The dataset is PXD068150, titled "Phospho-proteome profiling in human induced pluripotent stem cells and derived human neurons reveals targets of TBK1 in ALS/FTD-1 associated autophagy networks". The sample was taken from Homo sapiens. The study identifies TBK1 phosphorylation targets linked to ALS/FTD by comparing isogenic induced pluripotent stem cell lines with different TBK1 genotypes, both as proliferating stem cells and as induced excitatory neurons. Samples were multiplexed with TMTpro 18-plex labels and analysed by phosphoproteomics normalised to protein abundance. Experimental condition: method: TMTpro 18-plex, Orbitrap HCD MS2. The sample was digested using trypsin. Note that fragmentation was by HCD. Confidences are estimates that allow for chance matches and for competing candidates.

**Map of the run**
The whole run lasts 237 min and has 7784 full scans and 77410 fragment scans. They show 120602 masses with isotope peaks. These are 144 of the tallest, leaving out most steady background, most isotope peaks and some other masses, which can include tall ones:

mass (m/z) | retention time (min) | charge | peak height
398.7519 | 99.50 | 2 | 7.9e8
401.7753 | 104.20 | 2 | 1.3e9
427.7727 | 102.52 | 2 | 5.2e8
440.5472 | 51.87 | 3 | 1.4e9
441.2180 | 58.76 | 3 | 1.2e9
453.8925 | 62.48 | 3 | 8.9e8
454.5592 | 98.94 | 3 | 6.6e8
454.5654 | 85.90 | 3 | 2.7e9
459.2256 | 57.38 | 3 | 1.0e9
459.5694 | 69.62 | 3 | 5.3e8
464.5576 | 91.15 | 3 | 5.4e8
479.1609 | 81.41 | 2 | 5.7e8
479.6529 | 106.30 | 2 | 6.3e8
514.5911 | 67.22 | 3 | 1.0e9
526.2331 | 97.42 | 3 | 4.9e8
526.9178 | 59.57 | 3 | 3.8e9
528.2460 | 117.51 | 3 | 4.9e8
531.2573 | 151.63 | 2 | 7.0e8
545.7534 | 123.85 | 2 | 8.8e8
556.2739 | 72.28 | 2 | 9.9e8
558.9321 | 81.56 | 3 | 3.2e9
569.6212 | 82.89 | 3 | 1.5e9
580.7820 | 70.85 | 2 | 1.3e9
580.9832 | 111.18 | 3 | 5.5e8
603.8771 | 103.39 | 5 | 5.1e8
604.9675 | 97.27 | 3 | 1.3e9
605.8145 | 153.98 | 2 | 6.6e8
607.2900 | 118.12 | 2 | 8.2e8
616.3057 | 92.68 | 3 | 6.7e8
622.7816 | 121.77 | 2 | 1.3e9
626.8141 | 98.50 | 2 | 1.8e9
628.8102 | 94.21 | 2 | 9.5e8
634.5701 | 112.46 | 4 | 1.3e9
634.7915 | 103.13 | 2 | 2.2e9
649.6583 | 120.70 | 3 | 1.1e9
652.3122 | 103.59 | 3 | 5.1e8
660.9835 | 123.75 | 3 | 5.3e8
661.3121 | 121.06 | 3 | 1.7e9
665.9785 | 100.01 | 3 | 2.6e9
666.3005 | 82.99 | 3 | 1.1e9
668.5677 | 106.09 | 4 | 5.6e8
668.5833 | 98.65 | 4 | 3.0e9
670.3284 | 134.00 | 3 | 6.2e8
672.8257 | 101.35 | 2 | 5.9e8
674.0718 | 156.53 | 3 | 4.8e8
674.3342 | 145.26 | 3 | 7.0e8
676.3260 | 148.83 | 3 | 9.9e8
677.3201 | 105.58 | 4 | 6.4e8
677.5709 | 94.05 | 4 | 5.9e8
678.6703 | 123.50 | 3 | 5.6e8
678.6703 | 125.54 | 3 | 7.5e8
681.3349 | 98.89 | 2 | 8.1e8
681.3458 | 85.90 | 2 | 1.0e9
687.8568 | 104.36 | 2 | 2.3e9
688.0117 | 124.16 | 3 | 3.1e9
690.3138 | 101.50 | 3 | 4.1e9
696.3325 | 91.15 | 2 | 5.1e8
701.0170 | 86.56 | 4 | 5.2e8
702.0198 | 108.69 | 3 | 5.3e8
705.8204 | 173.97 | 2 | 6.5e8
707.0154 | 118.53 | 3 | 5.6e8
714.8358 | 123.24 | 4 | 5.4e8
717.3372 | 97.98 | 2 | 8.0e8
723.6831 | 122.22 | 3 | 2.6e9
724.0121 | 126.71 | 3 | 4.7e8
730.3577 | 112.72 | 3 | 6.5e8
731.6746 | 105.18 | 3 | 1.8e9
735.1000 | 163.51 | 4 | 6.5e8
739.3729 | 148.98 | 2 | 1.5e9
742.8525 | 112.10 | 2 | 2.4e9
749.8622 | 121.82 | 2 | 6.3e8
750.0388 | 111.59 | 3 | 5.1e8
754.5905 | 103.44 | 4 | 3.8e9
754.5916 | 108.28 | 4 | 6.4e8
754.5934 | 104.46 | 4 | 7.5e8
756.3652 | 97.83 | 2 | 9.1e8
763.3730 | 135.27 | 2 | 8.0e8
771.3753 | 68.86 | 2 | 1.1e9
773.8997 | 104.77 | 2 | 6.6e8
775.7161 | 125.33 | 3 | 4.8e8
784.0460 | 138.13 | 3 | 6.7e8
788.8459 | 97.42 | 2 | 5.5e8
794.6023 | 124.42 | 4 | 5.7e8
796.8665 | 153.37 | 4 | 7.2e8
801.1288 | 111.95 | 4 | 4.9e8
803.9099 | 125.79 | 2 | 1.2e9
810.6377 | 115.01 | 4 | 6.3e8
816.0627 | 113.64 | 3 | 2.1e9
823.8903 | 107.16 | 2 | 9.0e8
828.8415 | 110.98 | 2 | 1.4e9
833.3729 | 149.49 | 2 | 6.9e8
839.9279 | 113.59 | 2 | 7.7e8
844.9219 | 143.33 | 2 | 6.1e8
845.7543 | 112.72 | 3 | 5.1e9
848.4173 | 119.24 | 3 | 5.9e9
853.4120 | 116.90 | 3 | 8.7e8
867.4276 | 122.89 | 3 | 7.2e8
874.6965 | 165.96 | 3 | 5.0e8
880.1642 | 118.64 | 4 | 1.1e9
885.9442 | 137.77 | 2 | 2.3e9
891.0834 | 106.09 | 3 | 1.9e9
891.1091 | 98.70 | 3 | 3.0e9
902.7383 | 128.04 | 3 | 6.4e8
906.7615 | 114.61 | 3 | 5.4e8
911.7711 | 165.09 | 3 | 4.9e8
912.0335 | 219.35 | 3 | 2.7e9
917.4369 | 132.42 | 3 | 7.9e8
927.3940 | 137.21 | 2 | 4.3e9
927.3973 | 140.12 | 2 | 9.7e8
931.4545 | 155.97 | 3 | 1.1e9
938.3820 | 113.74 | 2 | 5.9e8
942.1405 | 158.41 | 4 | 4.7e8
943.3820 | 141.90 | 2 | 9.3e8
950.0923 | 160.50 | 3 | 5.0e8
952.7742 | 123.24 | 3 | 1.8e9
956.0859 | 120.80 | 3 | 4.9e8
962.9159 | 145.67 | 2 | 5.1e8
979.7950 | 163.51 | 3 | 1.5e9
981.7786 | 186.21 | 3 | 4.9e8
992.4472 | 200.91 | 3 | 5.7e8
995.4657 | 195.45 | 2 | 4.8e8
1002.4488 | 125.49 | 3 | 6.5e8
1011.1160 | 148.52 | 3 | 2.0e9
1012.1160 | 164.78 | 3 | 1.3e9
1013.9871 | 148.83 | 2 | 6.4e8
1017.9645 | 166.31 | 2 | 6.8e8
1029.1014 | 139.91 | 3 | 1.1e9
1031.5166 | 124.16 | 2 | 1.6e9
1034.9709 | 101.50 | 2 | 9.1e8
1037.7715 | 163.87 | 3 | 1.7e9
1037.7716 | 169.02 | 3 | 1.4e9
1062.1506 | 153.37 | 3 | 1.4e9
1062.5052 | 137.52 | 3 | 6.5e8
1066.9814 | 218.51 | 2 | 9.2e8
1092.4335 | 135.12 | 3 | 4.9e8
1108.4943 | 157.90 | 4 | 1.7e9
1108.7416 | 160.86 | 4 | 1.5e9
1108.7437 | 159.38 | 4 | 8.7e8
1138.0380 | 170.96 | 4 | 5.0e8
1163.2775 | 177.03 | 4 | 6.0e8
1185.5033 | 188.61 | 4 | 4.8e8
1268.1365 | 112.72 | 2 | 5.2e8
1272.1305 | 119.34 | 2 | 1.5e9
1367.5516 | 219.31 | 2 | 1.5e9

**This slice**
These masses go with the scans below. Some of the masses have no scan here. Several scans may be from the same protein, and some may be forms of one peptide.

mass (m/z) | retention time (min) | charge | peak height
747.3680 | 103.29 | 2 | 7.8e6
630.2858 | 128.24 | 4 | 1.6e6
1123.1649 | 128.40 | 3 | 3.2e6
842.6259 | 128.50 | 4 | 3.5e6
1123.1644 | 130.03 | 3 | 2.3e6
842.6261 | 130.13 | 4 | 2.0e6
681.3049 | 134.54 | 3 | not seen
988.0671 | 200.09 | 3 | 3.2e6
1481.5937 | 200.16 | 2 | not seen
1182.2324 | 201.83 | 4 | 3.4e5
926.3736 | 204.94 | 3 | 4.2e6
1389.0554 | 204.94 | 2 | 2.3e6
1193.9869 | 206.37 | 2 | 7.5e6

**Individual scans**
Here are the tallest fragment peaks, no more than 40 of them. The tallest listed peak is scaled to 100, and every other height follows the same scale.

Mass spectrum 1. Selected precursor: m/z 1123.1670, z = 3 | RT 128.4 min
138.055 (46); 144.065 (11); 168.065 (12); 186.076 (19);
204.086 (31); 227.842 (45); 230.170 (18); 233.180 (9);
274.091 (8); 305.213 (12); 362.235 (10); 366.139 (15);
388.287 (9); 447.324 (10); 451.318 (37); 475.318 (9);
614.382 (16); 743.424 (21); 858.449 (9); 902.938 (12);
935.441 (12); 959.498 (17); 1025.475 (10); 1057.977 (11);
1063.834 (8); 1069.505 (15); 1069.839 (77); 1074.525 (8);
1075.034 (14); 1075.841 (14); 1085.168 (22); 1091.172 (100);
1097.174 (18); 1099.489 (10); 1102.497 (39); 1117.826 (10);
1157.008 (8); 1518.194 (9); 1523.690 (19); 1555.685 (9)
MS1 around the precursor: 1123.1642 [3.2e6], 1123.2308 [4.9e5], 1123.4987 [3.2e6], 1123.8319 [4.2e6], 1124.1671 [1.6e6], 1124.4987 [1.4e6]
Peaks accounted for:
451.318: y1 +K(tmtpro)
614.382: y2 +Y
743.424: y3 +E
858.449: y4 +D
959.498: y5 +T
1074.525: y6 +D
362.235: b1 +(tmtpro)-G
475.318: b2 +L
447.324: a2
305.213: cleaved tag
Candidate: (tmtpro)-GLM(ox)AGGRPEGQYSEDEDT(ph)DTDEYK(tmtpro)
Confidence: doubtful, 35%
Runners-up: (tmtpro)-GLM(ox)AGGRPEGQYS(ph)EDEDTDTDEYK(tmtpro) [doubtful, 35%]; (tmtpro)-GLM(ox)AGGRPEGQY(ph)SEDEDTDTDEYK(tmtpro) [doubtful, 20%]
Localization is not certain.

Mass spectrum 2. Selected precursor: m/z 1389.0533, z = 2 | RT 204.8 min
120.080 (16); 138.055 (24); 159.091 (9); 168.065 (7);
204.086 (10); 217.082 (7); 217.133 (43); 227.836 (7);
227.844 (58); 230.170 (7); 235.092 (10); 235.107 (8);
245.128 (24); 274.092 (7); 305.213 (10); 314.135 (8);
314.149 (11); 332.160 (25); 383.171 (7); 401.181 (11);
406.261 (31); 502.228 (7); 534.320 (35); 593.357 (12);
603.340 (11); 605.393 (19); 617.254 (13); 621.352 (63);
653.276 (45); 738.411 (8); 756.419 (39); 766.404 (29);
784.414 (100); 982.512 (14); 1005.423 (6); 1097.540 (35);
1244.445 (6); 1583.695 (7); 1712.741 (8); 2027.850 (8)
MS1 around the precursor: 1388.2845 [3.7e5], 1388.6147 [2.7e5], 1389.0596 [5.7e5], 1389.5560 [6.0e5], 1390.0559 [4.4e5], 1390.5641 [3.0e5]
Peaks accounted for:
235.092: y2 +TD
653.276: y6
406.261: b1 +(tmtpro)-T
534.320: b2 +Q
621.352: b3 +S
784.414: b4 +Y
982.512: b6 +PT
1097.540: b7 +D
217.082: y2-H2O
603.340: b3-H2O
766.404: b4-H2O
593.357: a3
756.419: a4
217.133: int PF-CO
235.107: int FS
245.128: int PF
314.135: int PTD
314.149: int PFS-H2O
332.160: int PFS
120.080: imm(F)
159.091: imm(W)
305.213: cleaved tag
Candidate: (tmtpro)-TQSYPTDWSDDES(ph)NNPFSSTD
Confidence: tentative, 45%
Runners-up: (tmtpro)-TQSYPTDWS(ph)DDESNNPFSSTD [tentative, 45%]
Localization is not certain.

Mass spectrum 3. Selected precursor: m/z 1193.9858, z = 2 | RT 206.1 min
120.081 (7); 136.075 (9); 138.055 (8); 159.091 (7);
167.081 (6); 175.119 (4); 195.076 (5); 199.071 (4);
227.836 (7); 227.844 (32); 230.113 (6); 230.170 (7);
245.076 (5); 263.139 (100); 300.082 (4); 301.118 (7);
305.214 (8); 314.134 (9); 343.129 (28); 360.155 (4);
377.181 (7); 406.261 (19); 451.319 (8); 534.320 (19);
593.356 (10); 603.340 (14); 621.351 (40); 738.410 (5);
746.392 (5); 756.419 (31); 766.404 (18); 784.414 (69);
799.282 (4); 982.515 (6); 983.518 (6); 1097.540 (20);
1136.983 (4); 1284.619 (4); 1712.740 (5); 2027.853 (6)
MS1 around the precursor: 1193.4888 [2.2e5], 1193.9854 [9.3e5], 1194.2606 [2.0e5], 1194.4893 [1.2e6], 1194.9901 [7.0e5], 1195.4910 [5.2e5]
Peaks accounted for:
263.139: y2 +PF
377.181: y3 +N
406.261: b1 +(tmtpro)-T
534.320: b2 +Q
621.351: b3 +S
784.414: b4 +Y
982.515: b6 +PT
1097.540: b7 +D
360.155: y3-NH3
603.340: b3-H2O
766.404: b4-H2O
593.356: a3
756.419: a4
245.076: int DE
314.134: int PTD
120.081: imm(F)
136.075: imm(Y)
159.091: imm(W)
305.214: cleaved tag
983.518: b6 isotope
Candidate: (tmtpro)-TQSYPTDWS(ph)DDESNNPF
Confidence: tentative, 55%
Runners-up: (tmtpro)-TQSYPTDWSDDES(ph)NNPF [tentative, 40%]
Localization is not certain.

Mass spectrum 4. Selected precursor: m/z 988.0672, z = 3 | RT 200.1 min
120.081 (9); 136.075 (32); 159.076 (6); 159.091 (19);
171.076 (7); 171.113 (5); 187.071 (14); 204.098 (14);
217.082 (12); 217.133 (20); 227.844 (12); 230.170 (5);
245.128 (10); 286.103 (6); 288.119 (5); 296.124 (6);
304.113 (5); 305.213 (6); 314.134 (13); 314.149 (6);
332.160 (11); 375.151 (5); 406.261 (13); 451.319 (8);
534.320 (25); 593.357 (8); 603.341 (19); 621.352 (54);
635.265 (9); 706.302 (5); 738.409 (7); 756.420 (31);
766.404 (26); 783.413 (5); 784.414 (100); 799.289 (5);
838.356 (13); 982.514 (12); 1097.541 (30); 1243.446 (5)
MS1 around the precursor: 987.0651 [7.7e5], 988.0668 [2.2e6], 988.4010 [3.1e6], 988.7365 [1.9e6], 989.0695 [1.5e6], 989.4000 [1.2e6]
Peaks accounted for:
204.098: y2 +AN
838.356: y8
406.261: b1 +(tmtpro)-T
534.320: b2 +Q
621.352: b3 +S
784.414: b4 +Y
982.514: b6 +PT
1097.541: b7 +D
187.071: y2-NH3
603.341: b3-H2O
766.404: b4-H2O
593.357: a3
756.420: a4
217.082: int TD
217.133: int PF-CO
245.128: int PF
286.103: int STD-H2O
288.119: int TDA
296.124: int PTD-H2O
304.113: int STD
314.134: int PTD
314.149: int PFS-H2O
332.160: int PFS
375.151: int STDA
635.265: int PFSSTD
120.081: imm(F)
136.075: imm(Y)
159.091: imm(W)
305.213: cleaved tag
Candidate: (tmtpro)-TQSYPTDWSDDES(ph)NNPFSSTDAN
Confidence: tentative, 40%
Runners-up: (tmtpro)-TQSYPTDWS(ph)DDESNNPFSSTDAN [tentative, 40%]; something unlisted [doubtful, 20%]
Localization is not certain.

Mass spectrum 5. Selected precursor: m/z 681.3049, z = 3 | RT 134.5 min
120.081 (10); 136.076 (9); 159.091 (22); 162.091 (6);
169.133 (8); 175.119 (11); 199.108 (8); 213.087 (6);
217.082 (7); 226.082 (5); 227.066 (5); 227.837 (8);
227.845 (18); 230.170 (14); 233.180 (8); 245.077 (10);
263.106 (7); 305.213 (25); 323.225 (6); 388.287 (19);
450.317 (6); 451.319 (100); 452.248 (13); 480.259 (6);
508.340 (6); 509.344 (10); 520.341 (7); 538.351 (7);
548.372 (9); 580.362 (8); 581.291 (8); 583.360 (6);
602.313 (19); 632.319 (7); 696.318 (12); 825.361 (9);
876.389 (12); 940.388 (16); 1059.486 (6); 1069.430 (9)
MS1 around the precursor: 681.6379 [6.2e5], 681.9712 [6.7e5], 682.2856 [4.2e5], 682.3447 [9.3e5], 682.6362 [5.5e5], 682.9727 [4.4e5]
Peaks accounted for:
451.319: y1 +K(tmtpro)
602.313: y2 +C(triox)
452.248: b1 +(tmtpro)-M(ox)
581.291: b2 +E
696.318: b3 +D
825.361: b4 +E
940.388: b5 +D
1069.430: b6 +E
632.319: b3-CH4SO
876.389: b5-CH4SO
217.082: int ED-CO
227.066: int ED-H2O
245.077: int ED
159.091: imm(W)
305.213: cleaved tag
Candidate: (tmtpro)-M(ox)EDEDEQGWC(triox)K(tmtpro)
Confidence: fairly confident, 90%

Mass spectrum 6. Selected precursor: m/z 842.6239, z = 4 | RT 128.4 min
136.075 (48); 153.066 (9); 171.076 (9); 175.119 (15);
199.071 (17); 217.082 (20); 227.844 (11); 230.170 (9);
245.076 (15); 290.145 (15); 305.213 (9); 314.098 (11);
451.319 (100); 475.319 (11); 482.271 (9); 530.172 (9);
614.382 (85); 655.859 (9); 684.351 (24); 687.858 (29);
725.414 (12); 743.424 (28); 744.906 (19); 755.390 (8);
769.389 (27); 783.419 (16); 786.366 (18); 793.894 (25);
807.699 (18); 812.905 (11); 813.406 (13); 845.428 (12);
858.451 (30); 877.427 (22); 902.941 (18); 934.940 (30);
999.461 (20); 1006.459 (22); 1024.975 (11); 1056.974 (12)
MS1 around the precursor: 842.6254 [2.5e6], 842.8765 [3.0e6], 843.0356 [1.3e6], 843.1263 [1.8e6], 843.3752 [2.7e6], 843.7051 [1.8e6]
Peaks accounted for:
451.319: y1 +K(tmtpro)
614.382: y2 +Y
743.424: y3 +E
858.451: y4 +D
475.319: b2 +(tmtpro)-GL
482.271: b7++
687.858: b11++
769.389: b12++ +Y
812.905: b13++ +S
877.427: b14++ +E
934.940: b15++ +D
999.461: b16++ +E
1056.974: b17++ +D
725.414: y3-H2O
199.071: int SE-H2O
217.082: int SE
245.076: int ED
136.075: imm(Y)
305.213: cleaved tag
813.406: b13++ isotope
Candidate: (tmtpro)-GLM(ox)AGGRPEGQYSEDEDTDT(ph)DEYK(tmtpro)
Confidence: tentative, 60%
Runners-up: (tmtpro)-GLM(ox)AGGRPEGQYSEDEDT(ph)DTDEYK(tmtpro) [tentative, 40%]
Localization is not certain.

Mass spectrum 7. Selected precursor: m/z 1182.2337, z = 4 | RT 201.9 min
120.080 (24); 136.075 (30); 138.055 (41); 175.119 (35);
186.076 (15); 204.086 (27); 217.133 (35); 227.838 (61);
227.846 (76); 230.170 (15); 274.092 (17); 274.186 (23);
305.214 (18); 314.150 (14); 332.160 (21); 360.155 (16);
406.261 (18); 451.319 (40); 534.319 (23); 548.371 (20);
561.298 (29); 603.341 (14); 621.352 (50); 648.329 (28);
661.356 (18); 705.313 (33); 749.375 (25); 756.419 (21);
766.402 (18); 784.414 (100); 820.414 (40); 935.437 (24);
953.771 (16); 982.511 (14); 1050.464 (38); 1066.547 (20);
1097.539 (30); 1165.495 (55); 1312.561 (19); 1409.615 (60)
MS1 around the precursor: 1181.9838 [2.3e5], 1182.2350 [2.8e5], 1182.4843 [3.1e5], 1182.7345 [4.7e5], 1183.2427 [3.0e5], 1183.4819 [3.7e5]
Peaks accounted for:
175.119: y1 +R
274.186: y2 +V
561.298: y5 +GTE
648.329: y6 +S
749.375: y7 +T
820.414: y8 +A
935.437: y9 +D
1050.464: y10 +D
1165.495: y11 +D
1312.561: y12 +F
1409.615: y13 +P
705.313: y13++
406.261: b1 +(tmtpro)-T
534.319: b2 +Q
621.352: b3 +S
784.414: b4 +Y
982.511: b6 +PT
1097.539: b7 +D
603.341: b3-H2O
766.402: b4-H2O
756.419: a4
314.150: int PFS-H2O
332.160: int PFS
360.155: int PFD
120.080: imm(F)
136.075: imm(Y)
305.214: cleaved tag
Candidate: (tmtpro)-TQSYPTDWS(ph)DDESNNPFSSTDANGDSNPFDDDATSGTEVR
Confidence: doubtful, 20%
Runners-up: (tmtpro)-TQSYPTDWSDDESNNPFS(ph)STDANGDSNPFDDDATSGTEVR [doubtful, 15%]; (tmtpro)-TQSYPTDWSDDESNNPFSS(ph)TDANGDSNPFDDDATSGTEVR [doubtful, 15%]; (tmtpro)-TQSYPTDWSDDES(ph)NNPFSSTDANGDSNPFDDDATSGTEVR [doubtful, 15%]; something unlisted [doubtful, 35%]
Localization is not certain.

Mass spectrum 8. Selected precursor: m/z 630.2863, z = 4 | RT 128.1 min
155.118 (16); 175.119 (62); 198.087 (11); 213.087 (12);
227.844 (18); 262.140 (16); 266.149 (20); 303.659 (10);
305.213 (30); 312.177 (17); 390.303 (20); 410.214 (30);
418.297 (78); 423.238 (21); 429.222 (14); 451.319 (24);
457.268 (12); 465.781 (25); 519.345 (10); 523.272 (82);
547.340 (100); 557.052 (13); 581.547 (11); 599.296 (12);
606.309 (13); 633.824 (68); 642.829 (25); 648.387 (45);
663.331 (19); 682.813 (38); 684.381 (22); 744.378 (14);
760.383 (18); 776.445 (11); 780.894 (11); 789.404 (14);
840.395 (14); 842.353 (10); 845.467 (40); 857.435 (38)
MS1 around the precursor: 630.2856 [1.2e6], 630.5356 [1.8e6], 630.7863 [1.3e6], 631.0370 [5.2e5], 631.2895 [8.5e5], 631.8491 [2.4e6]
Peaks accounted for:
175.119: y1 +R
312.177: y2 +H
523.272: y4 +PN
262.140: y4++
418.297: b1 +(tmtpro)-L
547.340: b2 +E
648.387: b3 +T
776.445: b4 +Q
606.309: y5-H3PO4
303.659: y5-H3PO4++
663.331: y6-H3PO4
760.383: y7-H3PO4
857.435: y8-H3PO4
429.222: y8-H3PO4++
682.813: y12-H3PO4++
845.467: b5-H3PO4
390.303: a1
519.345: a2
305.213: cleaved tag
Candidate: (tmtpro)-LETQS(ph)LPSRS(ph)PPGT(ph)PNHR
Confidence: fairly confident, 85%
Runners-up: (tmtpro)-LETQS(ph)LPS(ph)RSPPGT(ph)PNHR [doubtful, 10%]
Localization is not certain.

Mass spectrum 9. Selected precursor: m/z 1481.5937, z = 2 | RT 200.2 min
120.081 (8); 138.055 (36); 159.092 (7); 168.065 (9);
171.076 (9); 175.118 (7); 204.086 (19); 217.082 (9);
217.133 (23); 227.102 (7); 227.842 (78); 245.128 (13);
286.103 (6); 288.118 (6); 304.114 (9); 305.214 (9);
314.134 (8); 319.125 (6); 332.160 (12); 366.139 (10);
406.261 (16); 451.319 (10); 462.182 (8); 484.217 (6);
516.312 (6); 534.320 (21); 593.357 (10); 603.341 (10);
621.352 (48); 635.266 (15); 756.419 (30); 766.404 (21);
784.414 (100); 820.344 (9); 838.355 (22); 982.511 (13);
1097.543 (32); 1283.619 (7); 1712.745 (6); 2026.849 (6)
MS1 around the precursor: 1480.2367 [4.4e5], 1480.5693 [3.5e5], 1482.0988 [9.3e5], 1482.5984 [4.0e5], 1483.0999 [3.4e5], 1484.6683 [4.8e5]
Peaks accounted for:
319.125: y3 +DAN
838.355: y8
406.261: b1 +(tmtpro)-T
534.320: b2 +Q
621.352: b3 +S
784.414: b4 +Y
982.511: b6 +PT
1097.543: b7 +D
1283.619: b8 +W
820.344: y8-H2O
516.312: b2-H2O
603.341: b3-H2O
766.404: b4-H2O
2026.849: b15-H3PO4
593.357: a3
756.419: a4
217.082: int TD
217.133: int PF-CO
245.128: int PF
286.103: int STD-H2O
288.118: int TDA
304.114: int STD
314.134: int PTD
332.160: int PFS
635.266: int PFSSTD
120.081: imm(F)
159.092: imm(W)
305.214: cleaved tag
Candidate: (tmtpro)-TQSYPTDWSDDES(ph)NNPFSSTDAN
Confidence: tentative, 45%
Runners-up: (tmtpro)-TQSYPTDWS(ph)DDESNNPFSSTDAN [tentative, 40%]; something unlisted [doubtful, 15%]
Localization is not certain.

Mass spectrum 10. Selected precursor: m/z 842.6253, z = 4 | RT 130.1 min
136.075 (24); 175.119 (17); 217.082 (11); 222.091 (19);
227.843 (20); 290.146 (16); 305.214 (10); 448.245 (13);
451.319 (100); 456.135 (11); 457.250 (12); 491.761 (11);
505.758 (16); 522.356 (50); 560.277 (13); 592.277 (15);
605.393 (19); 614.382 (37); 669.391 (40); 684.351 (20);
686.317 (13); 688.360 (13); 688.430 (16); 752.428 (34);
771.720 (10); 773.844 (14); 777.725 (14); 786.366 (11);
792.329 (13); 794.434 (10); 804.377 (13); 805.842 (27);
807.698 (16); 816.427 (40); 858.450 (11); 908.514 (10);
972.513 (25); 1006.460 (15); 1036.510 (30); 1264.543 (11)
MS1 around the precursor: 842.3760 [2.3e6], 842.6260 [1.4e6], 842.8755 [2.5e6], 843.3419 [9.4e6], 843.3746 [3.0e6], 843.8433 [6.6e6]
Peaks accounted for:
451.319: y1 +K(tmtpro)
614.382: y2 +Y
858.450: y4 +DE
136.075: imm(Y)
305.214: cleaved tag
Candidate: (tmtpro)-GLM(ox)AGGRPEGQYS(ph)EDEDTDTDEYK(tmtpro)
Confidence: doubtful, 20%
Runners-up: (tmtpro)-GLM(ox)AGGRPEGQY(ph)SEDEDTDTDEYK(tmtpro) [doubtful, 15%]; (tmtpro)-GLM(ox)AGGRPEGQYSEDEDT(ph)DTDEYK(tmtpro) [doubtful, 10%]; (tmtpro)-GLM(ox)AGGRPEGQYSEDEDTDT(ph)DEYK(tmtpro) [doubtful, 10%]; something unlisted [tentative, 45%]
Localization is not certain.

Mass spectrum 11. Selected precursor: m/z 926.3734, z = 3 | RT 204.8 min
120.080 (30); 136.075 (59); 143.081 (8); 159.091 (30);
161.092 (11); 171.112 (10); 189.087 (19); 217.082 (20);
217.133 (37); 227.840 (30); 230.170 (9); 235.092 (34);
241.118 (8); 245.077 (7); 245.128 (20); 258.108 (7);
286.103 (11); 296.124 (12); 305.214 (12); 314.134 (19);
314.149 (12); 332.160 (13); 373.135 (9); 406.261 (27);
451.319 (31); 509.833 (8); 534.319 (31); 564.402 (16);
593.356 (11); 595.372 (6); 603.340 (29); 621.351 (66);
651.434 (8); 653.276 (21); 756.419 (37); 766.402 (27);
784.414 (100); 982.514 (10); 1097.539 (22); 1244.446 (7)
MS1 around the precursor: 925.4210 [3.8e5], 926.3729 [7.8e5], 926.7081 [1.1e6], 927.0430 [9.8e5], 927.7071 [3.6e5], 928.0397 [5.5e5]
Peaks accounted for:
235.092: y2 +TD
653.276: y6
406.261: b1 +(tmtpro)-T
534.319: b2 +Q
621.351: b3 +S
784.414: b4 +Y
982.514: b6 +PT
1097.539: b7 +D
217.082: y2-H2O
603.340: b3-H2O
766.402: b4-H2O
593.356: a3
756.419: a4
161.092: int ST-CO
189.087: int ST
217.133: int PF-CO
245.077: int DE
245.128: int PF
296.124: int PTD-H2O
314.134: int PTD
314.149: int PFS-H2O
332.160: int PFS
120.080: imm(F)
136.075: imm(Y)
159.091: imm(W)
305.214: cleaved tag
Candidate: (tmtpro)-TQSYPTDWSDDES(ph)NNPFSSTD
Confidence: tentative, 45%
Runners-up: (tmtpro)-TQSYPTDWS(ph)DDESNNPFSSTD [tentative, 40%]
Localization is not certain.

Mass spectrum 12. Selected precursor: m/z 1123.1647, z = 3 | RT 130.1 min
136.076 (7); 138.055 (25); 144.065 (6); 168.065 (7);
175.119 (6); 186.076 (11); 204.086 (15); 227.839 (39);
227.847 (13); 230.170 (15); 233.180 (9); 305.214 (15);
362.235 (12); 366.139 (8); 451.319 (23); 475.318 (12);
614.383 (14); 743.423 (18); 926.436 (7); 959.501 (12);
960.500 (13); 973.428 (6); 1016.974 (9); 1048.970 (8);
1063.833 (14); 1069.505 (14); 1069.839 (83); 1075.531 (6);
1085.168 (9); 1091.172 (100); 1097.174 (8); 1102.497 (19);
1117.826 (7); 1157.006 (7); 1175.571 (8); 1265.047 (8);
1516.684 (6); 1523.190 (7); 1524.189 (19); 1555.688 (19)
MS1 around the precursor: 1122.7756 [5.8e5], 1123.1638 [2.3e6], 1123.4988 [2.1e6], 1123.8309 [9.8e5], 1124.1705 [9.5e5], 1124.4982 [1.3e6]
Peaks accounted for:
451.319: y1 +K(tmtpro)
614.383: y2 +Y
743.423: y3 +E
959.501: y5 +TD
1175.571: y7 +TD
362.235: b1 +(tmtpro)-G
475.318: b2 +L
136.076: imm(Y)
305.214: cleaved tag
960.500: y5 isotope
Candidate: (tmtpro)-GLM(ox)AGGRPEGQYS(ph)EDEDTDTDEYK(tmtpro)
Confidence: tentative, 50%
Runners-up: (tmtpro)-GLM(ox)AGGRPEGQY(ph)SEDEDTDTDEYK(tmtpro) [doubtful, 35%]; something unlisted [doubtful, 15%]
Localization is not certain.

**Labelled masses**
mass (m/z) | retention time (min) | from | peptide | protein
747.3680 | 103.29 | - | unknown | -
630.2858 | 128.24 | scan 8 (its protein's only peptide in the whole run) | (tmtpro)-LETQS(ph)LPSRS(ph)PPGT(ph)PNHR (site uncertain) | PTPN4 (rests on one peptide)
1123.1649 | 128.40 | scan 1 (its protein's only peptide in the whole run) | (tmtpro)-GLM(ox)AGGRPEGQYSEDEDT(ph)DTDEYK(tmtpro) (site uncertain) | RIC8A (rests on one peptide)
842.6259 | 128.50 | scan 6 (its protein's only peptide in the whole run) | (tmtpro)-GLM(ox)AGGRPEGQYSEDEDTDT(ph)DEYK(tmtpro) (site uncertain) | RIC8A (rests on one peptide)
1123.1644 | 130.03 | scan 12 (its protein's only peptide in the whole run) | (tmtpro)-GLM(ox)AGGRPEGQYS(ph)EDEDTDTDEYK(tmtpro) (site uncertain) | RIC8A (rests on one peptide)
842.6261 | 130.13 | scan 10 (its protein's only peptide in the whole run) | (tmtpro)-GLM(ox)AGGRPEGQYS(ph)EDEDTDTDEYK(tmtpro) (only a guess) | RIC8A, if the peptide is right (rests on one peptide)
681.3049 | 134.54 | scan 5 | (tmtpro)-M(ox)EDEDEQGWC(triox)K(tmtpro) | PACSIN2
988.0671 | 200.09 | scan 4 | (tmtpro)-TQSYPTDWSDDES(ph)NNPFSSTDAN (site uncertain) | PACSIN2
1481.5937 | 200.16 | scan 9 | (tmtpro)-TQSYPTDWSDDES(ph)NNPFSSTDAN (site uncertain) | PACSIN2
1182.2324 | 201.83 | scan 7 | (tmtpro)-TQSYPTDWS(ph)DDESNNPFSSTDANGDSNPFDDDATSGTEVR (only a guess) | PACSIN2, if the peptide is right
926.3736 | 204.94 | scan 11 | (tmtpro)-TQSYPTDWSDDES(ph)NNPFSSTD (site uncertain) | PACSIN2
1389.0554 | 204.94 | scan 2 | (tmtpro)-TQSYPTDWSDDES(ph)NNPFSSTD (site uncertain) | PACSIN2
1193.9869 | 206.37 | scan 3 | (tmtpro)-TQSYPTDWS(ph)DDESNNPF (site uncertain) | PACSIN2

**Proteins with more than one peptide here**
- Scans 2, 3, 4, 5, 9 and 11: 4 peptides of Protein kinase C and casein kinase substrate in neurons protein 2 (PACSIN2, Q9UNF0). These scans cover residues 391-413 and 456-466 of its 486 residues. Scan 7 may belong here too.